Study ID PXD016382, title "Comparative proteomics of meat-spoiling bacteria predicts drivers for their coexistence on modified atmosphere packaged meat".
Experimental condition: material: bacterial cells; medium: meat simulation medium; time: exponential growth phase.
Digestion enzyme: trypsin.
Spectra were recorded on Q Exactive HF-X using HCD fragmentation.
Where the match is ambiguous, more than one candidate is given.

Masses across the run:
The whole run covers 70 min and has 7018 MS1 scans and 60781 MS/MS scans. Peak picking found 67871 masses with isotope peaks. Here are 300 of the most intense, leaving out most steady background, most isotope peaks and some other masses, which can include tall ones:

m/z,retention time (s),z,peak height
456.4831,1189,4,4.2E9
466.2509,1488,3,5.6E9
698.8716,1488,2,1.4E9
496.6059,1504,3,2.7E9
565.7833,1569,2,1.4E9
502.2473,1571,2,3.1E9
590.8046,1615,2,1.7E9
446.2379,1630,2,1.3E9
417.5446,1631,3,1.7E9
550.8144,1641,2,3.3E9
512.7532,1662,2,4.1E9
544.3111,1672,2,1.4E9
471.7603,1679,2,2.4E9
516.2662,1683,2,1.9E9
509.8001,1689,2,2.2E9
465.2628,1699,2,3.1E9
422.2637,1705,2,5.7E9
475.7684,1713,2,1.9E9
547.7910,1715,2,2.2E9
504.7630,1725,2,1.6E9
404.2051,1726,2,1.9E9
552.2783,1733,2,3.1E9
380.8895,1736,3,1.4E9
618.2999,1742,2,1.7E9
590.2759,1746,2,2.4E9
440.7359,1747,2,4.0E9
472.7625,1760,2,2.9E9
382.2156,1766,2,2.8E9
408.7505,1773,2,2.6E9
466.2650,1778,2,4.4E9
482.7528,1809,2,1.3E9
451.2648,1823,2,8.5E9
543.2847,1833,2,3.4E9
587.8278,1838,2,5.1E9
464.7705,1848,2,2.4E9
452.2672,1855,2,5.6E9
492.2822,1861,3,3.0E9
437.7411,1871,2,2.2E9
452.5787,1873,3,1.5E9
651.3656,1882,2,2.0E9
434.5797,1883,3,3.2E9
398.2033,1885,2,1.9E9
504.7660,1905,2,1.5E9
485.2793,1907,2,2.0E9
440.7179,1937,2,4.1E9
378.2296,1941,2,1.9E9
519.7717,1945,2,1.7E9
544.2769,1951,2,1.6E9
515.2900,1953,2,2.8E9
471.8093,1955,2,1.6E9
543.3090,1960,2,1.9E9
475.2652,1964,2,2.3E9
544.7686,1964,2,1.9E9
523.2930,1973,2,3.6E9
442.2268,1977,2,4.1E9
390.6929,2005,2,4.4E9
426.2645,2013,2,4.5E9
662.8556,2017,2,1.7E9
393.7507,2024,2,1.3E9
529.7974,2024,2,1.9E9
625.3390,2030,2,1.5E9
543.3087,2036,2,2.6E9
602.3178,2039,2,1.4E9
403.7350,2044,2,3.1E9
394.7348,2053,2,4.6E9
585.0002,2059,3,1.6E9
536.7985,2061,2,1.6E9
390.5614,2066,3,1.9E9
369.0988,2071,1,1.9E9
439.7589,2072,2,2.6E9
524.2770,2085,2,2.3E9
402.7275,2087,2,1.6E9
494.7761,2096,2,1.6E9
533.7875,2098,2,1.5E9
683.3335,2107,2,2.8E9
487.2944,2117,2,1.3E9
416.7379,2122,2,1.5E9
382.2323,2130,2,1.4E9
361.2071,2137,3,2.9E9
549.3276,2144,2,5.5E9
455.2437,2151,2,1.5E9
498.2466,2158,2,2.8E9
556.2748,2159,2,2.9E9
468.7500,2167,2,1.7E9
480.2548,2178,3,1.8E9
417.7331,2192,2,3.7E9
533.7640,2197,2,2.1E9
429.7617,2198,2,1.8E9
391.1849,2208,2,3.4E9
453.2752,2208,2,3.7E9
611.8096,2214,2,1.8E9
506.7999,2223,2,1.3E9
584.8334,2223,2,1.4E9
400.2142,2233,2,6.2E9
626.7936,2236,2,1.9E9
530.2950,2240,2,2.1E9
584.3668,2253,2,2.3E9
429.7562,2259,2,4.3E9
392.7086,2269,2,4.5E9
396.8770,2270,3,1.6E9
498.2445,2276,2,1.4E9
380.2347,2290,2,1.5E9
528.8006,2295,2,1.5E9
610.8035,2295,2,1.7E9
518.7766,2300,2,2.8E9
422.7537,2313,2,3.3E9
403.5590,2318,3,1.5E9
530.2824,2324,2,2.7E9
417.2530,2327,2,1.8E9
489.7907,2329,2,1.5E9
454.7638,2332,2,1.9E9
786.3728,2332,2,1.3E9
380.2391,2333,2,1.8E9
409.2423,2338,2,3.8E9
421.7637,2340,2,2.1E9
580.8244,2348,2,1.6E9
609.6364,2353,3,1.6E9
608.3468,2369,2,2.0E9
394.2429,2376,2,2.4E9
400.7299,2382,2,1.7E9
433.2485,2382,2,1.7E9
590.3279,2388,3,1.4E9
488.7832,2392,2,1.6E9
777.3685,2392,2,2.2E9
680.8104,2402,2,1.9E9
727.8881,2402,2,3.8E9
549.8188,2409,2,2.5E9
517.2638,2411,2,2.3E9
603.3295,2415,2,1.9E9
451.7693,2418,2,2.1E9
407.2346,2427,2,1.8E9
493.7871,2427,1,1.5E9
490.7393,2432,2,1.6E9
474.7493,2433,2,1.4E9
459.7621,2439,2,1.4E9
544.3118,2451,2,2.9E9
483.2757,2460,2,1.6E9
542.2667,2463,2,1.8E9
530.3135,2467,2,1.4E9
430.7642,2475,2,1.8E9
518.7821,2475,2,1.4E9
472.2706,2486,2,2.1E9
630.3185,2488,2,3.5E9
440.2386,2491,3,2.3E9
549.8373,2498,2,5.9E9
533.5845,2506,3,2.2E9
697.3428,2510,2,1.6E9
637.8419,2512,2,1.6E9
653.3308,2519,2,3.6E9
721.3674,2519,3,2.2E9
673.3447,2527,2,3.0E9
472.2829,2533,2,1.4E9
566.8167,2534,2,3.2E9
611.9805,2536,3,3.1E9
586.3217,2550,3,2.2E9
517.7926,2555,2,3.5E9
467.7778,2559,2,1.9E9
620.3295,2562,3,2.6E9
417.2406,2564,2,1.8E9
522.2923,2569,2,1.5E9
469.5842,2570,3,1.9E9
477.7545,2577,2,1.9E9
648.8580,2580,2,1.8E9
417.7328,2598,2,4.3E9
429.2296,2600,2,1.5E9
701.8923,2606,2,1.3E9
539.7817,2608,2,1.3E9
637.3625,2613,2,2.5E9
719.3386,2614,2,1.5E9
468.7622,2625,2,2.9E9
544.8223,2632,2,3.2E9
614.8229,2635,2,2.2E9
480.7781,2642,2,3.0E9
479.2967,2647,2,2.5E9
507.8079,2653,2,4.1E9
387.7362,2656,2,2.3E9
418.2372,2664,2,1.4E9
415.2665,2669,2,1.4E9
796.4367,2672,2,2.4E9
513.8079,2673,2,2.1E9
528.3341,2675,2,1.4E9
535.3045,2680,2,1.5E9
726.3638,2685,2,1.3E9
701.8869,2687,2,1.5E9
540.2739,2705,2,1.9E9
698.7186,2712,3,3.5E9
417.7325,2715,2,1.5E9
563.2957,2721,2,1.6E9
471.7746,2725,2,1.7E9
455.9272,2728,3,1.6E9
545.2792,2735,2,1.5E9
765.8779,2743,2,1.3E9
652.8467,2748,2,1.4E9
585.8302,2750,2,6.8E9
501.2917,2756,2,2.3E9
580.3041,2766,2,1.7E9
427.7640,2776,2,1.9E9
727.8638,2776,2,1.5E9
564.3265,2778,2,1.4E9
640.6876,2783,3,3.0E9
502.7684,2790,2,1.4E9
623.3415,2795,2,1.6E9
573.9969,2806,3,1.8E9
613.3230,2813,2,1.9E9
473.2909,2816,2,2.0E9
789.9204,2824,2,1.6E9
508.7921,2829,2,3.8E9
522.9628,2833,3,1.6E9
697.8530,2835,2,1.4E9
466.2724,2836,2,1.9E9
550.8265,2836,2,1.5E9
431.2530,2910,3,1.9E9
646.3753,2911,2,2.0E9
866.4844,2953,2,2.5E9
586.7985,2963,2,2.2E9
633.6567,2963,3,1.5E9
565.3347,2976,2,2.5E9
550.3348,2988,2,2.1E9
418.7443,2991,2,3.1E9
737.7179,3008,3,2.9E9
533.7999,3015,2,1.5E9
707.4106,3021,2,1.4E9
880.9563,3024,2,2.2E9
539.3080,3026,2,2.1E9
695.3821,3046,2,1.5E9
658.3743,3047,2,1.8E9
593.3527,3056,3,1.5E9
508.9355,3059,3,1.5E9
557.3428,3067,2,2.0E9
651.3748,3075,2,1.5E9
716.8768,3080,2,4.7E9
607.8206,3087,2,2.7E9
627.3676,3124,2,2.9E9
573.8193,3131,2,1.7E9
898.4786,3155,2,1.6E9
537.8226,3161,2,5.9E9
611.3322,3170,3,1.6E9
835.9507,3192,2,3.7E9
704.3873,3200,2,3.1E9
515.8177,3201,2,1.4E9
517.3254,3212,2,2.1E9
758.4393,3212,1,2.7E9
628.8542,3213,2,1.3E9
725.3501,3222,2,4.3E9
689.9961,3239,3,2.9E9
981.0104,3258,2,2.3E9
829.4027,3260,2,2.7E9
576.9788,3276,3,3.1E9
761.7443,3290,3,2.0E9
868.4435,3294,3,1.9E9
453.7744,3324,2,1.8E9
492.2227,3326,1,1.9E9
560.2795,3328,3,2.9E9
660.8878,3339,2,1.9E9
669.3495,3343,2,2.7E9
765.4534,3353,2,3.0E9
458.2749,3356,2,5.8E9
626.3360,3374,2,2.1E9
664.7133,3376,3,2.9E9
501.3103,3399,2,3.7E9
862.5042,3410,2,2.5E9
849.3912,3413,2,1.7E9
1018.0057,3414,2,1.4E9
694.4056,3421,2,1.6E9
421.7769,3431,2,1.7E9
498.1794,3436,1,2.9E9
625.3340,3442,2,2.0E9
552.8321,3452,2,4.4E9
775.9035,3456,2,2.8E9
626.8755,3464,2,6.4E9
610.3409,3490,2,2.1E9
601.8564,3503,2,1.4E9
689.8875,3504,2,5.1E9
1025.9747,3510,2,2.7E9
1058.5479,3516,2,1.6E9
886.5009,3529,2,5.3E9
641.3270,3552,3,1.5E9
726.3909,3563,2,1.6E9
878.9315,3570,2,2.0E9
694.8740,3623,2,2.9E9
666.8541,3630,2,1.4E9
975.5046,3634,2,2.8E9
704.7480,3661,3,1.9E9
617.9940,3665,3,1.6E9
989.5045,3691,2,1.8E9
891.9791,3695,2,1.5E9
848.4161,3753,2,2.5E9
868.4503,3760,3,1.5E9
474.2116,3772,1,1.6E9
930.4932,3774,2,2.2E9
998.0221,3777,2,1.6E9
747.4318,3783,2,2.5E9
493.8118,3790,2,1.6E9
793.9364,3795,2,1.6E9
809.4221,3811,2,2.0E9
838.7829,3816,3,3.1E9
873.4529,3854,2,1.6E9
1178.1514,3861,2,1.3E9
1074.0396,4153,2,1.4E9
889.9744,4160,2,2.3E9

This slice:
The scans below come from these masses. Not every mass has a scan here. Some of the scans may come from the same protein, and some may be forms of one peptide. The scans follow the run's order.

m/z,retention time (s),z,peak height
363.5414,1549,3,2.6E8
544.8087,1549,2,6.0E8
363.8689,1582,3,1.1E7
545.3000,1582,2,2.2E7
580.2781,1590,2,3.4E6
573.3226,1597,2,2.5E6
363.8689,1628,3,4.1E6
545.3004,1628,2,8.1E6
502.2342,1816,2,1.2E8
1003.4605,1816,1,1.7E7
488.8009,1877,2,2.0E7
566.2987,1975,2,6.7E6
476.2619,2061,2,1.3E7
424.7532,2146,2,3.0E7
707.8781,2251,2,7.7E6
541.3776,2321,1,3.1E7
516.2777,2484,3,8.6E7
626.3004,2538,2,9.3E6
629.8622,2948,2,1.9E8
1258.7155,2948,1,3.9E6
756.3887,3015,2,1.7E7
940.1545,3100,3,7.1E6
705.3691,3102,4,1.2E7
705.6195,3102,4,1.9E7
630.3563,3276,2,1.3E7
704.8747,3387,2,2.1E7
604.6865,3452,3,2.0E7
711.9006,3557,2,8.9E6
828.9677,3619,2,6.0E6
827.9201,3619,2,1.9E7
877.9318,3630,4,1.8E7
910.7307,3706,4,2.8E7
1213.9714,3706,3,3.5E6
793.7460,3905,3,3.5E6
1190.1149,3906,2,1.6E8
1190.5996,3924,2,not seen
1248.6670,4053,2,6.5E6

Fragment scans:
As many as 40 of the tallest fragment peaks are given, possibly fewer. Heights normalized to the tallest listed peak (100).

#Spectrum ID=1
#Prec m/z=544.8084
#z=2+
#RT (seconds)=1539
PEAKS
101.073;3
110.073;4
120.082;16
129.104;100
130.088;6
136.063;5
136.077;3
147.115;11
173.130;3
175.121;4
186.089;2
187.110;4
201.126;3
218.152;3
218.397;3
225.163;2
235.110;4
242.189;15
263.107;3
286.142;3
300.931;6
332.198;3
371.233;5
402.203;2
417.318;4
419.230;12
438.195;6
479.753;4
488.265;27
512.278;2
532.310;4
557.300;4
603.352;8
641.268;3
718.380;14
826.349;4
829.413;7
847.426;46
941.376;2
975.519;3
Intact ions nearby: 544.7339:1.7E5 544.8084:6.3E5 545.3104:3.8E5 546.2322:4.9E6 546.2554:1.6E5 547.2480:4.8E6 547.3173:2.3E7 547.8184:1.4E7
Peptide call: LKEDAISNAK
Estimated probability: 99%
Peaks accounted for:
| m/z | ion |
|---|---|
| 129.104 | y1-18 |
| 847.426 | y8 |
| 488.265 | y9^2 |
| 242.189 | b2 |
| 718.380 | y7 |
| 419.230 | y4 |
| 147.115 | y1 |
| 603.352 | y6 |
| 829.413 | y8-18 |
| 130.088 | y1-17 |
| 371.233 | b3 |
| 479.753 | y9-17^2 |
| 532.310 | y5 |
| 557.300 | b5 |
| 201.126 | y2-17 |
| 218.152 | y2 |
| 975.519 | y9 |
| 332.198 | y3 |
| 225.163 | b2-17 |
| 186.089 | internal NA |
| 402.203 | y4-17 |

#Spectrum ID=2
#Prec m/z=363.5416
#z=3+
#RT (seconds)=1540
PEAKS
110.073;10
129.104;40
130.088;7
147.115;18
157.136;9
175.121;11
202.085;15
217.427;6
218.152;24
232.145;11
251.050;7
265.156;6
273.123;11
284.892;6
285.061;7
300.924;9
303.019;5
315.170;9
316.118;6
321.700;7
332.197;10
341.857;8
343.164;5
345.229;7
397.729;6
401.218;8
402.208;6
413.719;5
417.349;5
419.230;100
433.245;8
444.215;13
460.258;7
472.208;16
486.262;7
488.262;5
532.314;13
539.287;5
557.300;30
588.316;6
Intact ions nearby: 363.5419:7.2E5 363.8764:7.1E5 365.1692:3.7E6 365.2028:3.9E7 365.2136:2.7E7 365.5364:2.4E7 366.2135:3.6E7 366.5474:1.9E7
Same neutral mass as scan 1, at another charge and at about the same time. Shared peaks include that scan's b5, y1, y2, y3, y4, y5 and y9^2.
Peptide call: LKEDAISNAK
Estimated probability: 99%
Peaks accounted for:
| m/z | ion |
|---|---|
| 419.230 | y4 |
| 129.104 | y1-18 |
| 557.300 | b5 |
| 218.152 | y2 |
| 147.115 | y1 |
| 202.085 | internal SN |
| 532.314 | y5 |
| 444.215 | internal KEDA |
| 273.123 | internal SNA |
| 332.197 | y3 |
| 315.170 | y3-17 |
| 401.218 | y4-18 |
| 486.262 | b4 |
| 130.088 | y1-17 |
| 316.118 | internal EDA |
| 402.208 | y4-17 |
| 488.262 | y9^2 |
| 539.287 | b5-18 |

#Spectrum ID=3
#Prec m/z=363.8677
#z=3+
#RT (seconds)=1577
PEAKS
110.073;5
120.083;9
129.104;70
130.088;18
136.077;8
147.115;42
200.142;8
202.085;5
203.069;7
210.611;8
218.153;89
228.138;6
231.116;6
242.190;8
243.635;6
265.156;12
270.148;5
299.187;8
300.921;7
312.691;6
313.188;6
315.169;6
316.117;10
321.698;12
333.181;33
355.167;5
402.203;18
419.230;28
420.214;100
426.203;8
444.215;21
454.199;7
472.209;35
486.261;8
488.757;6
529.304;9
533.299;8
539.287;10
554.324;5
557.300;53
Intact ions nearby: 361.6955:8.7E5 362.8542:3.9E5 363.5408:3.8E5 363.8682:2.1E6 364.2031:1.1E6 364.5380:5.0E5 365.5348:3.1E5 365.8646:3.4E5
Compared with scan 2, this peptide measures about 0.98 Da heavier. Shared peaks include that scan's b4, b5, y1 and y2. Shifted by that mass, divided by the ion's charge: that scan's y3 to 333.181, y4 to 420.214, y5 to 533.299, y9^2 to 488.757.
Peptide call: LKEDAISN[+0.9840]AK
Estimated probability: 99%
Peaks accounted for:
| m/z | ion |
|---|---|
| 420.214 | y4 |
| 218.153 | y2 |
| 129.104 | y1-18 |
| 557.300 | b5 |
| 147.115 | y1 |
| 333.181 | y3 |
| 444.215 | internal KEDA |
| 130.088 | y1-17 |
| 402.203 | y4-18 |
| 316.117 | internal EDA |
| 539.287 | b5-18 |
| 529.304 | a5 |
| 200.142 | y2-18 |
| 242.190 | b2 |
| 210.611 | y4^2 |
| 533.299 | y5 |
| 486.261 | b4 |
| 203.069 | internal SN[+0.9840] |
| 488.757 | y9^2 |
| 243.635 | b4^2 |
| 315.169 | y3-18 |
| 270.148 | b5-18^2 |

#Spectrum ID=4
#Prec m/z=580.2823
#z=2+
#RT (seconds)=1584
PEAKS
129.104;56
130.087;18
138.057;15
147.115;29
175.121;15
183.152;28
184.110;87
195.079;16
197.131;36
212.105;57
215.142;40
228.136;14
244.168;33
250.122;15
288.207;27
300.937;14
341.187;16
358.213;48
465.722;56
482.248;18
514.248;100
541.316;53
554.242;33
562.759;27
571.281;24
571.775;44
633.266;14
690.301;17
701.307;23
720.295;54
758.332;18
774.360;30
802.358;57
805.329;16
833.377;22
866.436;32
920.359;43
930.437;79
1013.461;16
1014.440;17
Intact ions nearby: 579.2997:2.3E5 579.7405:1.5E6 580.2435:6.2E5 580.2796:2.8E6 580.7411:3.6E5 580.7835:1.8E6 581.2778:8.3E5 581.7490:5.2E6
Peptide call: RDEWNTPNK
Estimated probability: 55%
Other candidates: something else - 45%
Peaks accounted for:
| m/z | ion |
|---|---|
| 802.358 | b6 |
| 129.104 | y1-18 |
| 358.213 | y3 |
| 571.775 | precursor-17^2 |
| 774.360 | a6 |
| 147.115 | y1 |
| 571.281 | precursor-18^2 |
| 701.307 | b5 |
| 130.087 | y1-17 |
| 341.187 | y3-17 |
| 1013.461 | b8 |

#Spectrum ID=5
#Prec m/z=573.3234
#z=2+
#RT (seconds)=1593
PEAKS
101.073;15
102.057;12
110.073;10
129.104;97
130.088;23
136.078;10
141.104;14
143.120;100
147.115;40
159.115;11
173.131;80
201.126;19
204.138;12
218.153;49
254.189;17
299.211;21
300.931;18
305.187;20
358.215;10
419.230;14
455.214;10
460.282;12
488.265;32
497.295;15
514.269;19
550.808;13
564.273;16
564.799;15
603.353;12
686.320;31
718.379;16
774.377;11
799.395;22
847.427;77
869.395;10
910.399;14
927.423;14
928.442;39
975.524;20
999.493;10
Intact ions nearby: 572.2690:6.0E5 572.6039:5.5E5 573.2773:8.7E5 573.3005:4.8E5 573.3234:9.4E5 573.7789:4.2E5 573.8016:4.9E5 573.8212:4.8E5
Compared with scan 2, the neutral mass is about 57.03 Da heavier. The peaks in common include that scan's y1, y2, y4 and y9^2.
Peptide call: [+57.0215]-LKEDAISNAK
Estimated probability: 90%
Peaks accounted for:
| m/z | ion |
|---|---|
| 143.120 | a1 |
| 129.104 | y1-18 |
| 847.427 | y8 |
| 218.153 | y2 |
| 147.115 | y1 |
| 488.265 | y9^2 |
| 130.088 | y1-17 |
| 299.211 | b2 |
| 975.524 | y9 |
| 201.126 | y2-17 |
| 718.379 | y7 |
| 419.230 | y4 |
| 102.057 | Imm-E |
| 603.353 | y6 |

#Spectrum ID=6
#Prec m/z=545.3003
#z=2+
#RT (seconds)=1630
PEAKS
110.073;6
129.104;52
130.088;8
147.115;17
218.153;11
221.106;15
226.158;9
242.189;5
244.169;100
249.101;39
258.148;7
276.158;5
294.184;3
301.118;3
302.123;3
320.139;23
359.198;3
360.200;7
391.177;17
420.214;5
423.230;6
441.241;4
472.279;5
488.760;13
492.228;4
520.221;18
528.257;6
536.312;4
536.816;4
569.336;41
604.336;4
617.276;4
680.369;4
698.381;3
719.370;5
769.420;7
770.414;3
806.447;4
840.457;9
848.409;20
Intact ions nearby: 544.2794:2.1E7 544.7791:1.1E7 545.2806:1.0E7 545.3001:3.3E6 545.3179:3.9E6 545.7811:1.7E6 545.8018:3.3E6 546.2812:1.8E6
Same neutral mass as scan 3, in a different charge state. The peaks in common include that scan's b2, y1, y2, y4 and y9^2.
Peptide call: LKEDAISN[+0.9840]AK
Estimated probability: 90%
Peaks accounted for:
| m/z | ion |
|---|---|
| 129.104 | y1-18 |
| 848.409 | y8 |
| 147.115 | y1 |
| 488.760 | y9^2 |
| 218.153 | y2 |
| 130.088 | y1-17 |
| 258.148 | y5-18^2 |
| 420.214 | y4 |
| 242.189 | b2 |
| 719.370 | y7 |
| 604.336 | y6 |

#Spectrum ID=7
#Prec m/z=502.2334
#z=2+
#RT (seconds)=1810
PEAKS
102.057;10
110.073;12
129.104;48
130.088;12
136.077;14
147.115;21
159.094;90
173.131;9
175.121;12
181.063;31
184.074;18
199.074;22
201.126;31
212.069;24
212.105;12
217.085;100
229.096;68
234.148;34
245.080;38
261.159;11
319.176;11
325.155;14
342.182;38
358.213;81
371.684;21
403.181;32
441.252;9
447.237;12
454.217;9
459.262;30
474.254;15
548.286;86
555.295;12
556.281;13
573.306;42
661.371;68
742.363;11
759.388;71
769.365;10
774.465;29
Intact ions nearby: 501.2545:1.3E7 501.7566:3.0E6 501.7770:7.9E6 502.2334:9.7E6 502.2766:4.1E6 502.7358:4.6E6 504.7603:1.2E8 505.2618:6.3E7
Peptide call: DEWNTPNK
Estimated probability: 99%
Peaks accounted for:
| m/z | ion |
|---|---|
| 217.085 | a2 |
| 159.094 | Imm-W |
| 358.213 | y3 |
| 759.388 | y6 |
| 129.104 | y1-18 |
| 573.306 | y5 |
| 245.080 | b2 |
| 459.262 | y4 |
| 371.684 | y6-17^2 |
| 147.115 | y1 |
| 556.281 | y5-17 |
| 555.295 | y5-18 |
| 212.105 | internal PN |
| 130.088 | y1-17 |
| 742.363 | y6-17 |
| 261.159 | y2 |
| 102.057 | Imm-E |
| 441.252 | y4-18 |

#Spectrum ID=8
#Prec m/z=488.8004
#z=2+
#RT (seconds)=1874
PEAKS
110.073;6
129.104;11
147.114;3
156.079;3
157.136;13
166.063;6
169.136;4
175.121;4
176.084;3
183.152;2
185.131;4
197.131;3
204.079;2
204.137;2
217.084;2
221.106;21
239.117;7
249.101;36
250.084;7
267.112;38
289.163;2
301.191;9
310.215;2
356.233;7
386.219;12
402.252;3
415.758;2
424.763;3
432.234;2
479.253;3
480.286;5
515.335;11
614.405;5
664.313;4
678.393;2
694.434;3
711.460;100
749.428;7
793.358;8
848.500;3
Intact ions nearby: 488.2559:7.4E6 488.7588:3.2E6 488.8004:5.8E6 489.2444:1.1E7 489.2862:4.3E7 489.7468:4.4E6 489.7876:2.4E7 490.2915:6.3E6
Peptide call: KVAYGPLTK
Estimated probability: 90%
Peaks accounted for:
| m/z | ion |
|---|---|
| 749.428 | y7 |
| 480.286 | precursor-17^2 |
| 848.500 | y8 |
| 147.114 | y1 |
| 678.393 | y6 |

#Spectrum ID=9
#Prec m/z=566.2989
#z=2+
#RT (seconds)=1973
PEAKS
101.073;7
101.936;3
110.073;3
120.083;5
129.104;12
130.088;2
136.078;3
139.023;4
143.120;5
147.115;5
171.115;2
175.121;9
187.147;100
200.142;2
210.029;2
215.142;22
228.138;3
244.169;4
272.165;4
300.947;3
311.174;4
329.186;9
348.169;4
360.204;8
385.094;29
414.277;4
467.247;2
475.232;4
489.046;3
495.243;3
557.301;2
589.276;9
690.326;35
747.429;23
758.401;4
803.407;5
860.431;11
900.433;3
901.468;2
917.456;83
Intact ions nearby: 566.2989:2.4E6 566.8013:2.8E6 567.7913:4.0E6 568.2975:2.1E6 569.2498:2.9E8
Peptide call: TLGGITNDANR
Estimated probability: 99%
Peaks accounted for:
| m/z | ion |
|---|---|
| 187.147 | a2 |
| 917.456 | y9 |
| 690.326 | y6 |
| 215.142 | b2 |
| 860.431 | y8 |
| 589.276 | y5 |
| 175.121 | y1 |
| 329.186 | b4 |
| 360.204 | y3 |
| 143.120 | internal LG-28 |
| 803.407 | y7 |
| 272.165 | b3 |
| 244.169 | a3 |
| 311.174 | b4-18 |
| 475.232 | y4 |
| 228.138 | internal LGG |
| 900.433 | y9-17 |
| 171.115 | internal LG |

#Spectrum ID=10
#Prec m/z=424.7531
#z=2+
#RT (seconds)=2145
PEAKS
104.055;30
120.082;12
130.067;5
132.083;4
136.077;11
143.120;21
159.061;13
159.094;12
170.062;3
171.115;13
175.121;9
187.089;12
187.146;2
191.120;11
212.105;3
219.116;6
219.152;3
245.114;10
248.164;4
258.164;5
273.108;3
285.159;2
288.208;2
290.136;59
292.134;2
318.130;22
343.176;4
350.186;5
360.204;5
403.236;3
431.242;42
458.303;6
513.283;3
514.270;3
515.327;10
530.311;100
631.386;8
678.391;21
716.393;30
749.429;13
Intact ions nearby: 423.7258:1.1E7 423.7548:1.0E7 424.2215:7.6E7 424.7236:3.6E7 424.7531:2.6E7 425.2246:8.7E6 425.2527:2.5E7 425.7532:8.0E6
Peptide call: VAYGPLTK
Estimated probability: 99%
Peaks accounted for:
| m/z | ion |
|---|---|
| 678.391 | y6 |
| 143.120 | a2 |
| 171.115 | b2 |
| 749.429 | y7 |
| 136.077 | Imm-Y |
| 515.327 | y5 |
| 458.303 | y4 |
| 258.164 | y5^2 |
| 248.164 | y2 |
Looks chimeric with: MWVANAR/2 at m/z 424.22, with y1 175.121, b2 318.130, y3 360.204, y4 431.242, y5 530.311, y6 716.393

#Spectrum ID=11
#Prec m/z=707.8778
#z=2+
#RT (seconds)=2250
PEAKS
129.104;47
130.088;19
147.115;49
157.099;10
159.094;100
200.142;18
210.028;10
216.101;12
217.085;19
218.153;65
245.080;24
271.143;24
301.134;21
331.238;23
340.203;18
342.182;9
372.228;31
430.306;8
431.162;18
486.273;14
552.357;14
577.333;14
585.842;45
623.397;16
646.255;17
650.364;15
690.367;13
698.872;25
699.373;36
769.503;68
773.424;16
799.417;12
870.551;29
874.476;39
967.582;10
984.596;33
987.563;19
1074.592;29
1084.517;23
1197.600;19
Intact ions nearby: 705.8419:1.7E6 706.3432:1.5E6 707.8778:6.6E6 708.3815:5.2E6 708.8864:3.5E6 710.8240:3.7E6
Compared with scan 7, this peptide measures about 411.29 Da heavier. The peaks in common include scan 7's b2 and y1. Moved by the same mass: scan 7's y3 to 769.503 (y7 here), y4 to 870.551 (y8 here), y5 to 984.596 (y9 here).
Peptide call: DEWNTPNKVIAK
Estimated probability: 99%
Peaks accounted for:
| m/z | ion |
|---|---|
| 159.094 | Imm-W |
| 769.503 | y7 |
| 218.153 | y2 |
| 147.115 | y1 |
| 129.104 | y1-18 |
| 585.842 | y10^2 |
| 699.373 | precursor-18^2 M+1 |
| 984.596 | y9 |
| 870.551 | y8 |
| 698.872 | precursor-18^2 |
| 245.080 | b2 |
| 331.238 | y3 |
| 1084.517 | b9 |
| 301.134 | internal WN |
| 130.088 | y1-17 |
| 1197.600 | b10 |
| 217.085 | a2 |
| 200.142 | y2-18 |
| 431.162 | b3 |
| 340.203 | internal PNK |
| 646.255 | b5 |
| 623.397 | internal PNKVIA |
| 650.364 | y11^2 |
| 577.333 | y10-17^2 |
| 552.357 | internal PNKVI |
| 216.101 | internal NT |
| 430.306 | y4 |
Looks chimeric with: GVNASLTSTVNPQK/2 at m/z 708.39, with b2 157.099, b3 271.143, b4 342.182, y3 372.228, y4 486.273, y7 773.424, y8 874.476, y9 987.563, y10 1074.592

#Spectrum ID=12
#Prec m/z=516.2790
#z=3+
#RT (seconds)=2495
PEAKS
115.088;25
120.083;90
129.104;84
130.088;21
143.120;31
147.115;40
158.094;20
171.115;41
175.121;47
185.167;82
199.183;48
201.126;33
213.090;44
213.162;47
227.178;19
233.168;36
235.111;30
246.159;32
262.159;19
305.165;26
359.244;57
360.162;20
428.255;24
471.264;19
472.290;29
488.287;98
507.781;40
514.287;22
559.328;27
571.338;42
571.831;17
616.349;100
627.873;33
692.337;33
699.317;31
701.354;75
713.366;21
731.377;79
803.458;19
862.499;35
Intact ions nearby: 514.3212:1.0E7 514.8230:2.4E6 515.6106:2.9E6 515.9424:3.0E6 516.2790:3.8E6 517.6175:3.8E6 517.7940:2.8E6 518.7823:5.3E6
Peptide call: ADKISADIDGAELAR picked at isotope +2
Estimated probability: 50%
Other candidates: ADKISADIDGAEIAR picked at isotope +2 - 50%
These differ only by I and L, which have the same mass.
Peaks accounted for, taking the likeliest candidate:
| m/z | ion |
|---|---|
| 616.349 | y6 |
| 488.287 | y4 |
| 731.377 | y7 |
| 701.354 | b7 |
| 359.244 | y3 |
| 175.121 | y1 |
| 246.159 | y2 |
| 559.328 | y5 |
| 428.255 | b4 |
| 713.366 | y7-18 |
| 158.094 | y1-17 |
| 471.264 | y4-17 |

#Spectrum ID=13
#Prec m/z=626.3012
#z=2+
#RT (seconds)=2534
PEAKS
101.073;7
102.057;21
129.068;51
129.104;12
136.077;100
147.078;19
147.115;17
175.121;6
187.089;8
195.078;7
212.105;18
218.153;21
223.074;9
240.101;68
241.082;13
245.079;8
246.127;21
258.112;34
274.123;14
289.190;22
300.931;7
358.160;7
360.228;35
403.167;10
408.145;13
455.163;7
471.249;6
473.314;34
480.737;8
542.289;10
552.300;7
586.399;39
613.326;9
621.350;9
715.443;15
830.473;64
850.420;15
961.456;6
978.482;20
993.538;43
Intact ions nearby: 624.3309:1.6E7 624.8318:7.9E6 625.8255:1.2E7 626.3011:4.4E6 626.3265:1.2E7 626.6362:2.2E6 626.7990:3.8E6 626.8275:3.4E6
Peptide call: SWQNDTMTIR
Estimated probability: 90%
Peaks accounted for:
| m/z | ion |
|---|---|
| 246.127 | a2 |
| 978.482 | y8 |
| 850.420 | y7 |
| 274.123 | b2 |
| 621.350 | y5 |
| 480.737 | y8-18^2 |
| 101.073 | Imm-Q |
| 961.456 | y8-17 |
| 175.121 | y1 |

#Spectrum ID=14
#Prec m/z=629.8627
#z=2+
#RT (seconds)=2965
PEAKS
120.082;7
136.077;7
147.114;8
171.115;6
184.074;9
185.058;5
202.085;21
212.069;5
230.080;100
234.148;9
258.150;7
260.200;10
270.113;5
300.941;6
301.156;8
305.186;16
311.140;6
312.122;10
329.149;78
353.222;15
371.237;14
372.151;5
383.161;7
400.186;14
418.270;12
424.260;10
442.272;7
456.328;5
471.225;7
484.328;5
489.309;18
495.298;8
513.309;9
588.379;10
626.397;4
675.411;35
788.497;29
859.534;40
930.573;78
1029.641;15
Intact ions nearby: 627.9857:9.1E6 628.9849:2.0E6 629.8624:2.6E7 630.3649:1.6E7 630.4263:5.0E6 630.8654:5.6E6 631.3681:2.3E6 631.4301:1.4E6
Peptide call: NDVAALSVAIASK
Estimated probability: 99%
Peaks accounted for:
| m/z | ion |
|---|---|
| 230.080 | b2 |
| 930.573 | y10 |
| 329.149 | b3 |
| 859.534 | y9 |
| 675.411 | y7 |
| 788.497 | y8 |
| 202.085 | a2 |
| 489.309 | y5 |
| 305.186 | y3 |
| 1029.641 | y11 |
| 400.186 | b4 |
| 418.270 | y4 |
| 312.122 | b3-17 |
| 588.379 | y6 |
| 234.148 | y2 |
| 301.156 | a3 |
| 147.114 | y1 |
| 471.225 | b5 |
| 258.150 | internal SVA |
| 383.161 | b4-17 |
| 311.140 | b3-18 |
| 171.115 | internal VA |
| 212.069 | b2-18 |

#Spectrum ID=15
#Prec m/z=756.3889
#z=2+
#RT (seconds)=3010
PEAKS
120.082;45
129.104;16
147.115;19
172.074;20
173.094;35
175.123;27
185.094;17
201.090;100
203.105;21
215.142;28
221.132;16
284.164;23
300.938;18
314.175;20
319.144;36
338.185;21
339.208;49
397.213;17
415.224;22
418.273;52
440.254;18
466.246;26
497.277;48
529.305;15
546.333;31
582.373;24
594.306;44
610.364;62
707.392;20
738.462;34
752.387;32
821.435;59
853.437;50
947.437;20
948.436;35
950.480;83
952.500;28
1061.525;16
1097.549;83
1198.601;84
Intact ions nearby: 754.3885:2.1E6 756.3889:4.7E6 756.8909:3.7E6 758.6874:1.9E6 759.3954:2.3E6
Peptide call: AEITFENLQQYR
Estimated probability: 99%
Peaks accounted for:
| m/z | ion |
|---|---|
| 201.090 | b2 |
| 1198.601 | y9 |
| 950.480 | y7 |
| 1097.549 | y8 |
| 821.435 | y6 |
| 120.082 | Imm-F |
| 594.306 | y4 |
| 173.094 | a2 |
| 215.142 | internal IT |
| 175.123 | y1 |
| 466.246 | y3 |
| 415.224 | b4 |
| 338.185 | y2 |
| 707.392 | y5 |
| 314.175 | b3 |
| 397.213 | b4-18 |

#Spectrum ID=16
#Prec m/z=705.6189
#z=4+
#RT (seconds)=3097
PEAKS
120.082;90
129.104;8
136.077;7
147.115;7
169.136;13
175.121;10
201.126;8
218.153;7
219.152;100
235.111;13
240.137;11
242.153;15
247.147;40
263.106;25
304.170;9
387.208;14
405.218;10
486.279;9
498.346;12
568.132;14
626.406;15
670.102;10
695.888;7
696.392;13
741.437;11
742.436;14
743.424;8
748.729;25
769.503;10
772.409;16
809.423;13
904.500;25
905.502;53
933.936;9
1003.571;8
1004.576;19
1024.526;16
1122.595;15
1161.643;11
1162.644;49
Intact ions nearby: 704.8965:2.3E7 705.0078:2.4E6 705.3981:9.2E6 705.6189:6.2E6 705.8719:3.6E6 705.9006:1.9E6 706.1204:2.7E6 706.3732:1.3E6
Peptide call: FDIQAPVSEFNRDEWNTPNKVIAK picked at isotope +1
Estimated probability: 90%
Peaks accounted for:
| m/z | ion |
|---|---|
| 120.082 | Imm-F |
| 263.106 | b2 |
| 748.729 | y19^3 |
| 772.409 | y20^3 |
| 1024.526 | y17^2 |
| 1122.595 | y19^2 |
| 235.111 | a2 |
| 769.503 | y7 |
| 201.126 | y2-17 |
| 129.104 | y1-18 |
| 147.115 | y1 |
| 218.153 | y2 |

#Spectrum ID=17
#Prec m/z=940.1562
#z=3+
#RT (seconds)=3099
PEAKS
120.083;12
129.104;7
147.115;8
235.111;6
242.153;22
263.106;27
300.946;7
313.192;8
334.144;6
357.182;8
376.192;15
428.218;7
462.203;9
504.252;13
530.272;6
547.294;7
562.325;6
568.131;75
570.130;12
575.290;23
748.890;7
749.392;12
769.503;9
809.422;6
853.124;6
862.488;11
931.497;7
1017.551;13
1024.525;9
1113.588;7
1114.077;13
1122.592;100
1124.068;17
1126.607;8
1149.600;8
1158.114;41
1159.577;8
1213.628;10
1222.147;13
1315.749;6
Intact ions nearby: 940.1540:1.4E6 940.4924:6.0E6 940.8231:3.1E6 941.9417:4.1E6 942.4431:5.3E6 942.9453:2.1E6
Peptide call: FDIQAPVSEFNRDEWNTPNKVIAK
Estimated probability: 90%
Peaks accounted for:
| m/z | ion |
|---|---|
| 1122.592 | y19^2 |
| 1158.114 | y20^2 |
| 263.106 | b2 |
| 575.290 | b5 |
| 242.153 | internal IQ |
| 376.192 | b3 |
| 1222.147 | y21^2 |
| 504.252 | b4 |
| 1114.077 | y19-17^2 |
| 120.083 | Imm-F |
| 1213.628 | y21-17^2 |
| 769.503 | y7 |
| 1024.525 | y17^2 |
| 313.192 | internal IQA |
| 357.182 | internal DIQ |
| 147.115 | y1 |
| 1149.600 | y20-17^2 |
| 1113.588 | y19-18^2 |
| 428.218 | internal DIQA |
| 547.294 | a5 |
| 129.104 | y1-18 |
| 235.111 | a2 |

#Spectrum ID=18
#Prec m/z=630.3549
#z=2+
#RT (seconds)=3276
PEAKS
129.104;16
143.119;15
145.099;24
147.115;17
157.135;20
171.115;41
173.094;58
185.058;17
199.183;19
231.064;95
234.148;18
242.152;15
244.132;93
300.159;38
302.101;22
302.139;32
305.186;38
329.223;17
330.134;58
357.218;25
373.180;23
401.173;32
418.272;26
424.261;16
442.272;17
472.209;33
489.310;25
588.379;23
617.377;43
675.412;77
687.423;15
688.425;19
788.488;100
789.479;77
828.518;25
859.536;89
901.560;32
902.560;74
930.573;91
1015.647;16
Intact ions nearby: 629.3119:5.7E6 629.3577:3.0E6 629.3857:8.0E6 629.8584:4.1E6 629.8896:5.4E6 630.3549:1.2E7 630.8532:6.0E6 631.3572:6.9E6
Against scan 14, this peptide measures about 0.98 Da heavier. Shared peaks include that scan's y2, y3, y4, y5, y6, y7, y9 and y10. Shifted by that mass: scan 14's b2 to 231.064, b3 to 330.134, b4 to 401.173, b5 to 472.209.
Peptide call: N[+0.9840]DVAALSVAIASK
Estimated probability: 98%
Peaks accounted for:
| m/z | ion |
|---|---|
| 231.064 | b2 |
| 930.573 | y10 |
| 859.536 | y9 |
| 675.412 | y7 |
| 330.134 | b3 |
| 171.115 | internal VA |
| 305.186 | y3 |
| 472.209 | b5 |
| 401.173 | b4 |
| 302.139 | a3 |
| 418.272 | y4 |
| 489.310 | y5 |
| 588.379 | y6 |
| 234.148 | y2 |
| 147.115 | y1 |
| 129.104 | y1-18 |
| 143.119 | internal VA-28 |
| 242.152 | internal VAA |

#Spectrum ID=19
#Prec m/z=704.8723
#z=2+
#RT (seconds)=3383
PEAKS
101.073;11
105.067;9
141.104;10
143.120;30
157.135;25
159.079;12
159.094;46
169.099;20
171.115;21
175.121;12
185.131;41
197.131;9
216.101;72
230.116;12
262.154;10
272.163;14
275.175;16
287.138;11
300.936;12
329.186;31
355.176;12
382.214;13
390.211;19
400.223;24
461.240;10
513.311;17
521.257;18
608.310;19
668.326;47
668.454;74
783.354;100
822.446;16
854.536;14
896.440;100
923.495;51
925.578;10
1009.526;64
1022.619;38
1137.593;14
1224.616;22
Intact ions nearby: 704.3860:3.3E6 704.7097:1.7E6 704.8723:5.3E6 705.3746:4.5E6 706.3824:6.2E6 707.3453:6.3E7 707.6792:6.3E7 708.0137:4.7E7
Peptide call: LASQLIDFMQSR
Estimated probability: 99%
Peaks accounted for:
| m/z | ion |
|---|---|
| 896.440 | y7 |
| 783.354 | y6 |
| 216.101 | internal SQ |
| 1009.526 | y8 |
| 668.326 | y5 |
| 185.131 | b2 |
| 329.186 | internal SQL |
| 157.135 | a2 |
| 400.223 | b4 |
| 1224.616 | y10 |
| 390.211 | y3 |
| 521.257 | y4 |
| 513.311 | b5 |
| 272.163 | b3 |
| 1137.593 | y9 |
| 382.214 | b4-18 |
| 159.079 | internal AS |
| 175.121 | y1 |
| 101.073 | Imm-Q |
| 287.138 | internal ASQ |
| 262.154 | y2 |

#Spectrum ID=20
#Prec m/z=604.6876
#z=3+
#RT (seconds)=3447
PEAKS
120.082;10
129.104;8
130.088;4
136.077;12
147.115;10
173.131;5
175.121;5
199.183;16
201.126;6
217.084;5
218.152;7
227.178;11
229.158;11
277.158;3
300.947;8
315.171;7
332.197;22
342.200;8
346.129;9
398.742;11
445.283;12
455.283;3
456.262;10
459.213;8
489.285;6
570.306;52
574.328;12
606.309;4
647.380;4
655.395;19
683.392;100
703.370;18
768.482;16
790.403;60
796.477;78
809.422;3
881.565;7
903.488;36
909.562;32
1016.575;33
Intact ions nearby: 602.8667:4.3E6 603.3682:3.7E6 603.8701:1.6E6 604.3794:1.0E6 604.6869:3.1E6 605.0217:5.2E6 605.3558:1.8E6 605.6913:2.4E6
Peptide call: RALDNLIILSEEINAK
Estimated probability: 99%
Peaks accounted for:
| m/z | ion |
|---|---|
| 683.392 | b6 |
| 796.477 | b7 |
| 790.403 | y7 |
| 570.306 | b5 |
| 903.488 | y8 |
| 1016.575 | y9 |
| 909.562 | b8 |
| 332.197 | y3 |
| 655.395 | a6 |
| 703.370 | y6 |
| 199.183 | internal LI-28 |
| 768.482 | a7 |
| 574.328 | y5 |
| 445.283 | y4 |
| 398.742 | b7^2 |
| 227.178 | internal LI |
| 456.262 | b4 |
| 147.115 | y1 |
| 346.129 | internal SEE |
| 342.200 | b6^2 |
| 129.104 | y1-18 |
| 459.213 | internal LSEE |
| 315.171 | y3-17 |
| 881.565 | a8 |
| 218.152 | y2 |
| 201.126 | y2-17 |
| 217.084 | internal SE |
| 130.088 | y1-17 |
| 455.283 | b8^2 |

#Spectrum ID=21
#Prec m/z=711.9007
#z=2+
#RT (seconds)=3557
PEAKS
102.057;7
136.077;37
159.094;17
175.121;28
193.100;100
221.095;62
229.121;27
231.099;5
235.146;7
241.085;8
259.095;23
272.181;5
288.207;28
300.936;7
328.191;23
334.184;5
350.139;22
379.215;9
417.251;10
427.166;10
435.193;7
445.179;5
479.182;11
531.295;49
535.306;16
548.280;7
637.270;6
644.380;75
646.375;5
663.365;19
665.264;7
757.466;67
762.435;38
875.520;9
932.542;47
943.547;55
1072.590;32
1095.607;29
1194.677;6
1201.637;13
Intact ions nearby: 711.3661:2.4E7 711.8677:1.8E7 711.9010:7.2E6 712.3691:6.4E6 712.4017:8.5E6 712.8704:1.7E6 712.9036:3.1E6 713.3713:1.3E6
Peptide call: IDVYGIVQGVGFR
Estimated probability: 99%
Peaks accounted for:
| m/z | ion |
|---|---|
| 932.542 | y9 |
| 762.435 | y7 |
| 136.077 | Imm-Y |
| 1095.607 | y10 |
| 175.121 | y1 |
| 229.121 | b2 |
| 328.191 | b3 |
| 663.365 | y6 |
| 535.306 | y5 |
| 379.215 | y3 |
| 875.520 | y8 |
| 548.280 | b5 |
| 435.193 | internal DVYG |
| 1194.677 | y11 |

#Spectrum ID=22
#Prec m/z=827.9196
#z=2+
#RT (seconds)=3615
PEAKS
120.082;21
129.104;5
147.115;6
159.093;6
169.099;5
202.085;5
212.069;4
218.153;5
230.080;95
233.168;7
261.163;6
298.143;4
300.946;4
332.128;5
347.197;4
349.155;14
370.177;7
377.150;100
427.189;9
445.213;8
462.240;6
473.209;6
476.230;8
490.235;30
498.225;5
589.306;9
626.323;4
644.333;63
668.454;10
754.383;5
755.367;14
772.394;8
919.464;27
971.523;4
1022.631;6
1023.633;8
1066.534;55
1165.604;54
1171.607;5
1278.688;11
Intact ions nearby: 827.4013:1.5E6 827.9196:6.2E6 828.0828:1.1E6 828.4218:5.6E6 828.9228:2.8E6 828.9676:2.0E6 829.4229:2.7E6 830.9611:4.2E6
Peptide call: DNFIVFFQPAEEAK
Estimated probability: 99%
Peaks accounted for:
| m/z | ion |
|---|---|
| 377.150 | b3 |
| 230.080 | b2 |
| 644.333 | y6 |
| 1066.534 | y9 |
| 1165.604 | y10 |
| 490.235 | b4 |
| 919.464 | y8 |
| 120.082 | Imm-F |
| 755.367 | y7-17 |
| 349.155 | a3 |
| 1278.688 | y11 |
| 427.189 | internal PAEE |
| 589.306 | b5 |
| 772.394 | y7 |
| 233.168 | internal FI-28 |
| 261.163 | internal FI |
| 473.209 | b4-17 |
| 147.115 | y1 |
| 462.240 | a4 |
| 498.225 | internal PAEEA |
| 218.153 | y2 |
| 129.104 | y1-18 |
| 754.383 | y7-18 |
| 169.099 | internal PA |
| 202.085 | a2 |
| 347.197 | y3 |
| 626.323 | y6-18 |
| 212.069 | b2-18 |
| 298.143 | internal PAE |

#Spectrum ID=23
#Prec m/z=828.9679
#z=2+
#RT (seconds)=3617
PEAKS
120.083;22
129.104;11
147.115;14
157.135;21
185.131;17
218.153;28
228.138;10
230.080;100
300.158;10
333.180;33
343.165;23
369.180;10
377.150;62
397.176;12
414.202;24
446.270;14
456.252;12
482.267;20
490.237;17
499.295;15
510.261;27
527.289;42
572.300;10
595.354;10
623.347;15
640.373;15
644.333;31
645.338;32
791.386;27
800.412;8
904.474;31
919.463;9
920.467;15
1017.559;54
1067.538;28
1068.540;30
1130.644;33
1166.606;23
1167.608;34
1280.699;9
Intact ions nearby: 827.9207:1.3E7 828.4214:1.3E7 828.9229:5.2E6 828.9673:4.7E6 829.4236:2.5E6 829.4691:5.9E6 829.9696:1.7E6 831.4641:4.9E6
Peptide call: ALDNLIILSEEIN[+0.9840]AK
Estimated probability: 99%
Peaks accounted for:
| m/z | ion |
|---|---|
| 230.080 | internal DN |
| 1017.559 | y9 |
| 527.289 | b5 |
| 1130.644 | y10 |
| 333.180 | y3 |
| 904.474 | y8 |
| 218.153 | y2 |
| 791.386 | y7 |
| 510.261 | b5-17 |
| 414.202 | b4 |
| 343.165 | internal LDN |
| 157.135 | a2 |
| 185.131 | b2 |
| 499.295 | a5 |
| 623.347 | b6-17 |
| 640.373 | b6 |
| 446.270 | y4 |
| 147.115 | y1 |
| 456.252 | internal LDNL |
| 397.176 | b4-17 |
| 129.104 | y1-18 |
| 300.158 | b3 |
| 228.138 | internal NL |

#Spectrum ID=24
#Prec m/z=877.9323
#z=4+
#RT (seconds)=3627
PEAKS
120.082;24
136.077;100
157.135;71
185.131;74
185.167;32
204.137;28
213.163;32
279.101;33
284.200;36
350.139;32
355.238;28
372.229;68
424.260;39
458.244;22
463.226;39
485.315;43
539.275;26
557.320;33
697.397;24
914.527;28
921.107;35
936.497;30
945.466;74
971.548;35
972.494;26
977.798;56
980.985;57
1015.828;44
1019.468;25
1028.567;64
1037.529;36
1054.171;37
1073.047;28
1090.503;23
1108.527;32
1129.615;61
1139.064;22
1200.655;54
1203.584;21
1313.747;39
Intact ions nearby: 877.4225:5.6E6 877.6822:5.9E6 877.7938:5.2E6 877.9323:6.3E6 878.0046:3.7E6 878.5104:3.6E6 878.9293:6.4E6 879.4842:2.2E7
Peptide call: LAYDLGLFEDEWRPDEFYGIHDQPDLPAGK picked at isotope +2
Estimated probability: 90%
Peaks accounted for:
| m/z | ion |
|---|---|
| 136.077 | Imm-Y |
| 185.131 | b2 |
| 157.135 | a2 |
| 372.229 | y4 |
| 977.798 | y25^3 |
| 485.315 | y5 |
| 463.226 | b4 |
| 284.200 | internal LGL |
| 921.107 | y23^3 |
| 350.139 | internal AYD |
| 204.137 | y2 |
| 539.275 | y10^2 |
| 120.082 | Imm-F |
| 697.397 | y7 |

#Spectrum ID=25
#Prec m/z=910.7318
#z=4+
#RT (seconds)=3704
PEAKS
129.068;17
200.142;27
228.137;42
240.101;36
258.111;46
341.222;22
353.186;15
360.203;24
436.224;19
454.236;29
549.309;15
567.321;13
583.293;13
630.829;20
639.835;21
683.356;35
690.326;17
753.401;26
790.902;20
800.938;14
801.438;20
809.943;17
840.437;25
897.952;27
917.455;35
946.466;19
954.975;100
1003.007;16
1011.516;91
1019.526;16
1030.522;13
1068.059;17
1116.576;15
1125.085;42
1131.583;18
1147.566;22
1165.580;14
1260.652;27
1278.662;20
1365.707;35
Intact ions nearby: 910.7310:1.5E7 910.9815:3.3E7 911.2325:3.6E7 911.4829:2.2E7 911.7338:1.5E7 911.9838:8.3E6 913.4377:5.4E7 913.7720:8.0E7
Compared with scan 9, the neutral mass is about 2508.31 Da heavier. Shared peaks include scan 9's y3, y6 and y9.
Peptide call: EQLTIWHEQLINIINDVNTPHTLGGITNDANR
Estimated probability: 99%
Peaks accounted for:
| m/z | ion |
|---|---|
| 954.975 | y18^2 |
| 1011.516 | y19^2 |
| 258.111 | b2 |
| 1125.085 | y21^2 |
| 228.137 | internal IN |
| 240.101 | b2-18 |
| 683.356 | y13^2 |
| 917.455 | y9 |
| 1365.707 | y13 |
| 454.236 | b4-18 |
| 1260.652 | b10-18 |
| 200.142 | internal IN-28 |
| 897.952 | y17^2 |
| 753.401 | b12^2 |
| 840.437 | y16^2 |
| 360.203 | y3 |
| 1147.566 | b9-18 |
| 341.222 | internal LIN |
| 639.835 | b10^2 |
| 790.902 | y15^2 |
| 1278.662 | b10 |
| 801.438 | b13-17^2 |
| 630.829 | b10-18^2 |
| 946.466 | y18-17^2 |
| 1131.583 | y11 |
| 1068.059 | y20^2 |
| 809.943 | b13^2 |
| 690.326 | y6 |
| 1003.007 | y19-17^2 |
| 353.186 | b3-18 |
| 1116.576 | y21-17^2 |
| 800.938 | b13-18^2 |
| 1165.580 | b9 |
| 567.321 | b5-18 |
| 583.293 | b9^2 |

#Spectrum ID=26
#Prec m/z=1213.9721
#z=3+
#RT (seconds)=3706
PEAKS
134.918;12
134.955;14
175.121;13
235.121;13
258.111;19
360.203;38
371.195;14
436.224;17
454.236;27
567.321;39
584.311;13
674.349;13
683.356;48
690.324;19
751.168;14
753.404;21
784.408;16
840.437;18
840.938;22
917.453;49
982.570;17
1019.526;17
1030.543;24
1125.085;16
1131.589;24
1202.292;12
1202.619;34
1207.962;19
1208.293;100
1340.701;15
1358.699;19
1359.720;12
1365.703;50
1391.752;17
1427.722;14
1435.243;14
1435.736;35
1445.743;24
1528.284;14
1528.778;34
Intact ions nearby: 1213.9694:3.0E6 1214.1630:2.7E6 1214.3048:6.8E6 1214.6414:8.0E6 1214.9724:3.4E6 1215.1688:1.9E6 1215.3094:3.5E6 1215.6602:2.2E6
The same neutral mass as scan 25, at another charge and at about the same time. Recurring here: that scan's y3, y6, y9, y11, y13, y13^2, y16^2 and y21^2.
Peptide call: EQLTIWHEQLINIINDVNTPHTLGGITNDANR
Estimated probability: 90%
Peaks accounted for:
| m/z | ion |
|---|---|
| 1208.293 | precursor-17^3 |
| 1365.703 | y13 |
| 917.453 | y9 |
| 683.356 | y13^2 |
| 567.321 | b5-18 |
| 360.203 | y3 |
| 1435.736 | y26^2 M+1 |
| 1528.778 | y27^2 M+1 |
| 454.236 | b4-18 |
| 1131.589 | y11 |
| 1030.543 | y10 |
| 840.938 | y16^2 M+1 |
| 753.404 | b12^2 |
| 258.111 | b2 |
| 690.324 | y6 |
| 1207.962 | precursor-18^3 |
| 840.437 | y16^2 |
| 1391.752 | b11 |
| 1125.085 | y21^2 |
| 371.195 | b3 |
| 1435.243 | y26^2 |
| 1528.284 | y27^2 |
| 674.349 | y13-18^2 |
| 235.121 | internal PH |
| 175.121 | y1 |

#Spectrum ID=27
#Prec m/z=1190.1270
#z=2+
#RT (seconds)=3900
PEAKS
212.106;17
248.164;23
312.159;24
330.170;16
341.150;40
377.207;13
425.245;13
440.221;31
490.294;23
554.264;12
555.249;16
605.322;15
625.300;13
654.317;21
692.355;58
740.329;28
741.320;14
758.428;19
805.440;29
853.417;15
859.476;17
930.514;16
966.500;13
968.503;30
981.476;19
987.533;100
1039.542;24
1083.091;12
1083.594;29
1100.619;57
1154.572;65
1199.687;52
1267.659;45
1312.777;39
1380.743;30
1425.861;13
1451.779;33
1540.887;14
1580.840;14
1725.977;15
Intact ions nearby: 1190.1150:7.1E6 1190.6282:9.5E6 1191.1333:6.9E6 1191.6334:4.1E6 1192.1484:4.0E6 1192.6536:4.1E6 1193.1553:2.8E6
Peptide call: ELSLNDQQALIDAYISDLETK
Estimated probability: 90%
Peaks accounted for:
| m/z | ion |
|---|---|
| 1154.572 | y10 |
| 692.355 | y6 |
| 1267.659 | y11 |
| 1451.779 | y13 |
| 1380.743 | y12 |
| 968.503 | y8 |
| 805.440 | y7 |
| 1039.542 | y9 |
| 312.159 | b3-18 |
| 248.164 | y2 |
| 490.294 | y4 |
| 654.317 | b6-18 |
| 981.476 | b9-18 |
| 330.170 | b3 |
| 605.322 | y5 |
| 425.245 | b4-18 |
| 377.207 | y3 |
Looks chimeric with: DVPNEVNADIIVIGATGLNAVER/2 at m/z 1190.15, with b5 555.249, y7 758.428, y8 859.476, y9 930.514, y10 987.533, y11 1100.619, y12 1199.687, y13 1312.777, y14 1425.861, y15 1540.887, y17 1725.977

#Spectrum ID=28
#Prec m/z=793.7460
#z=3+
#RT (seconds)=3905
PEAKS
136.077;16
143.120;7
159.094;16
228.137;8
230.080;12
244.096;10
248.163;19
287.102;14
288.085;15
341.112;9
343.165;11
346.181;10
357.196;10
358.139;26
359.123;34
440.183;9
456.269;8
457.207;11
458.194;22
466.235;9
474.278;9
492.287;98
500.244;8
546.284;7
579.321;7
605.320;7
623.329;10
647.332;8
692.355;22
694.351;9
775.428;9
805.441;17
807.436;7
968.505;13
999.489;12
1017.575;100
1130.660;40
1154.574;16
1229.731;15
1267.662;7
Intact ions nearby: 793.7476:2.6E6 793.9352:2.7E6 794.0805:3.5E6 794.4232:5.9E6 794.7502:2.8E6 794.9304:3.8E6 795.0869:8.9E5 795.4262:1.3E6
Same neutral mass as scan 27, in a different charge state and at about the same time. Shared peaks include scan 27's y2, y5, y6, y7, y8, y10 and y11.
Peptide call: ELSLNDQQALIDAYISDLETK
Estimated probability: 90%
Peaks accounted for:
| m/z | ion |
|---|---|
| 692.355 | y6 |
| 248.163 | y2 |
| 805.441 | y7 |
| 1154.574 | y10 |
| 136.077 | Imm-Y |
| 968.505 | y8 |
| 999.489 | b9 |
| 605.320 | y5 |
| 1267.662 | y11 |

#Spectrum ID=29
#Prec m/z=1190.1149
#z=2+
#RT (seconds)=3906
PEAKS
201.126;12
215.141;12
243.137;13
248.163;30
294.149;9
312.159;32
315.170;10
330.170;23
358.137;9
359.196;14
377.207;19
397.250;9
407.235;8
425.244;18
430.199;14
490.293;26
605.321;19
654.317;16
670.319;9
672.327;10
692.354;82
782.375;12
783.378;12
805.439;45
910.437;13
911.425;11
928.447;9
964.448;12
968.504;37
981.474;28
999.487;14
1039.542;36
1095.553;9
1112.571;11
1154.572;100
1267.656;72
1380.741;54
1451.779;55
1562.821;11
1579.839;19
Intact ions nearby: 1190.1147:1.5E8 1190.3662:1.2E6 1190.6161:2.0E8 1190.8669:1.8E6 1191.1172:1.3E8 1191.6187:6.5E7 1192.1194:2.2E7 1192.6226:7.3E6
The same neutral mass as scan 28, in a different charge state and at about the same time. Shared peaks include that scan's b9, y2, y5, y6, y7, y8, y10 and y11.
Peptide call: ELSLNDQQALIDAYISDLETK
Estimated probability: 99%
Peaks accounted for:
| m/z | ion |
|---|---|
| 1154.572 | y10 |
| 692.354 | y6 |
| 1267.656 | y11 |
| 1451.779 | y13 |
| 1380.741 | y12 |
| 805.439 | y7 |
| 968.504 | y8 |
| 1039.542 | y9 |
| 312.159 | b3-18 |
| 248.163 | y2 |
| 981.474 | b9-18 |
| 490.293 | y4 |
| 330.170 | b3 |
| 1579.839 | y14 |
| 377.207 | y3 |
| 605.321 | y5 |
| 425.244 | b4-18 |
| 654.317 | b6-18 |
| 999.487 | b9 |
| 430.199 | internal SLND |
| 359.196 | y3-18 |
| 910.437 | b8-18 |
| 243.137 | b2 |
| 215.141 | a2 |
| 782.375 | b7-18 |
| 201.126 | internal LS |
| 1112.571 | b10 |
| 1562.821 | y14-17 |
| 911.425 | b8-17 |
| 315.170 | internal SLN |
| 672.327 | b6 |
| 928.447 | b8 |
| 1095.553 | b10-17 |
| 358.137 | internal NDQ |

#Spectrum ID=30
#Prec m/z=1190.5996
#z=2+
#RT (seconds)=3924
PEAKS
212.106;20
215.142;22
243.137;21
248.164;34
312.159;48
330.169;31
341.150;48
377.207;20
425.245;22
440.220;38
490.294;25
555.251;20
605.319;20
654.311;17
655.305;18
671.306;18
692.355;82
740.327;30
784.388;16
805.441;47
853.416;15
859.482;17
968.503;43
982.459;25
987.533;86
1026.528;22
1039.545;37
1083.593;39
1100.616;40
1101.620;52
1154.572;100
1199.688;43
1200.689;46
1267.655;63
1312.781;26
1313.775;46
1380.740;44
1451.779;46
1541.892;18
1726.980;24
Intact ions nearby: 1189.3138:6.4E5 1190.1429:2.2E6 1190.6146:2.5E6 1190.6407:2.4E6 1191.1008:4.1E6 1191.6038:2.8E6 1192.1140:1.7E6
Peptide call: ELSLN[+0.9840]DQQALIDAYISDLETK
Estimated probability: 45%
Other candidates: ELSLNDQ[+0.9840]QALIDAYISDLETK - 25%; ELSLNDQQ[+0.9840]ALIDAYISDLETK - 20%; ELSLNDQQALIDAYISDLETK picked at isotope +1 - 5%
Peaks accounted for, taking the likeliest candidate:
| m/z | ion |
|---|---|
| 1154.572 | y10 |
| 692.355 | y6 |
| 1267.655 | y11 |
| 312.159 | b3-18 |
| 805.441 | y7 |
| 1451.779 | y13 |
| 1380.740 | y12 |
| 968.503 | y8 |
| 1039.545 | y9 |
| 248.164 | y2 |
| 330.169 | b3 |
| 490.294 | y4 |
| 982.459 | b9-18 |
| 425.245 | b4-18 |
| 215.142 | a2 |
| 243.137 | b2 |
| 605.319 | y5 |
| 377.207 | y3 |
| 655.305 | b6-18 |

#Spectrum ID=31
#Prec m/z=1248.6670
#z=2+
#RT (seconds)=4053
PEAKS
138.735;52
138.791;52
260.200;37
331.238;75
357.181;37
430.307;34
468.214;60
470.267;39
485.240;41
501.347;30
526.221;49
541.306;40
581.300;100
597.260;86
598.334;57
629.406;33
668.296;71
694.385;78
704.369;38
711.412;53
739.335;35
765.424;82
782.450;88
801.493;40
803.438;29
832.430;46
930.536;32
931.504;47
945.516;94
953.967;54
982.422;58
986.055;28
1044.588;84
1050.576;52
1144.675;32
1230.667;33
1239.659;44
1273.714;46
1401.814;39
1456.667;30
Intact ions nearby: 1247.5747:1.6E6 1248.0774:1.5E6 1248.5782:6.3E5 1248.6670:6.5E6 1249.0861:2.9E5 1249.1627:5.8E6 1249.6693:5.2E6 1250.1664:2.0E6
Peptide call: not identified

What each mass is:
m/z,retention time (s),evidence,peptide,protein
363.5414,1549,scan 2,LKEDAISNAK,atpF
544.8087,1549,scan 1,LKEDAISNAK,atpF
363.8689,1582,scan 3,LKEDAISN[+0.9840]AK,atpF
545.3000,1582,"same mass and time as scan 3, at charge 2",LKEDAISN[+0.9840]AK,atpF
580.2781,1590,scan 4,RDEWNTPNK (uncertain),"dltC, if the peptide is right"
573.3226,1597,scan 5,[+57.0215]-LKEDAISNAK,atpF
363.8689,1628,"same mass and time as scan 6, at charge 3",LKEDAISN[+0.9840]AK,atpF
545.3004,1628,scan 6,LKEDAISN[+0.9840]AK,atpF
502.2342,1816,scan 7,DEWNTPNK,dltC
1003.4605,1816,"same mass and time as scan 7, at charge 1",DEWNTPNK,dltC
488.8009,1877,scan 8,KVAYGPLTK,atpF
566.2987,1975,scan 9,TLGGITNDANR,Uncharacterized protein (A0A9Q3SYM5)
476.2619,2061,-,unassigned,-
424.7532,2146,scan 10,VAYGPLTK,atpF
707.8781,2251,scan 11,DEWNTPNKVIAK,dltC
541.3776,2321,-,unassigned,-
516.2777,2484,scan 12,ADKISADIDGAELAR picked at isotope +2 (I or L uncertain),atpF
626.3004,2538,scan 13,SWQNDTMTIR,N-acetyldiaminopimelate deacetylase (A0AB35FWV2)
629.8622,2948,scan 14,NDVAALSVAIASK,atpF
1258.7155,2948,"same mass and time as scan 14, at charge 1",NDVAALSVAIASK,atpF
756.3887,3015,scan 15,AEITFENLQQYR,N-acetyldiaminopimelate deacetylase (A0AB35FWV2)
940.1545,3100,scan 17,FDIQAPVSEFNRDEWNTPNKVIAK,dltC
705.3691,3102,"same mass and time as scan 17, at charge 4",FDIQAPVSEFNRDEWNTPNKVIAK,dltC
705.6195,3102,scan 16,FDIQAPVSEFNRDEWNTPNKVIAK picked at isotope +1,dltC
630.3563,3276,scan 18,N[+0.9840]DVAALSVAIASK,atpF
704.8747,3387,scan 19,LASQLIDFMQSR,N-acetyldiaminopimelate deacetylase (A0AB35FWV2)
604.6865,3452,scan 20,RALDNLIILSEEINAK,Uncharacterized protein (A0A9Q3SYM5)
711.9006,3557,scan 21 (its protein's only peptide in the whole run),IDVYGIVQGVGFR,acylphosphatase (A0AB35FY44) (rests on one peptide)
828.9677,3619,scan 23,ALDNLIILSEEIN[+0.9840]AK,Uncharacterized protein (A0A9Q3SYM5)
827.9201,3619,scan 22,DNFIVFFQPAEEAK,N-acetyldiaminopimelate deacetylase (A0AB35FWV2)
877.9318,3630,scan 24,LAYDLGLFEDEWRPDEFYGIHDQPDLPAGK picked at isotope +2,N-acetyldiaminopimelate deacetylase (A0AB35FWV2)
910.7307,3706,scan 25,EQLTIWHEQLINIINDVNTPHTLGGITNDANR,Uncharacterized protein (A0A9Q3SYM5)
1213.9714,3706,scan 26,EQLTIWHEQLINIINDVNTPHTLGGITNDANR,Uncharacterized protein (A0A9Q3SYM5)
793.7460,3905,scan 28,ELSLNDQQALIDAYISDLETK,atpF
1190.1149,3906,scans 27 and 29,ELSLNDQQALIDAYISDLETK,atpF
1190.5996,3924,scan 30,ELSLN[+0.9840]DQQALIDAYISDLETK (modification uncertain),atpF
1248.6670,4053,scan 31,unassigned,-

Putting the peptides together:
- Scans 1, 2, 3, 5, 6, 8, 10, 12, 14, 18, 27, 28, 29 and 30: 6 peptides of ATP synthase subunit b (atpF, A0AB35FWS5). These scans cover residues 33-41, 47-61, 122-144 and 149-169 of its 169 residues.
- Scans 7, 11, 16 and 17: 3 peptides of D-alanyl carrier protein (dltC, A0AB35FYA6). These scans cover residues 49-72 of its 78 residues. Scan 4 may belong here too.
- Scans 9, 20, 23, 25 and 26: 4 peptides of Uncharacterized protein (C122C_0434, A0A9Q3SYM5). These scans cover residues 5-36 and 45-60 of its 63 residues.
- Scans 13, 15, 19, 22 and 24: 5 peptides of N-acetyldiaminopimelate deacetylase (KII88_01150, A0AB35FWV2). These scans cover residues 2-13, 39-48, 123-136, 141-170 and 304-315 of its 383 residues.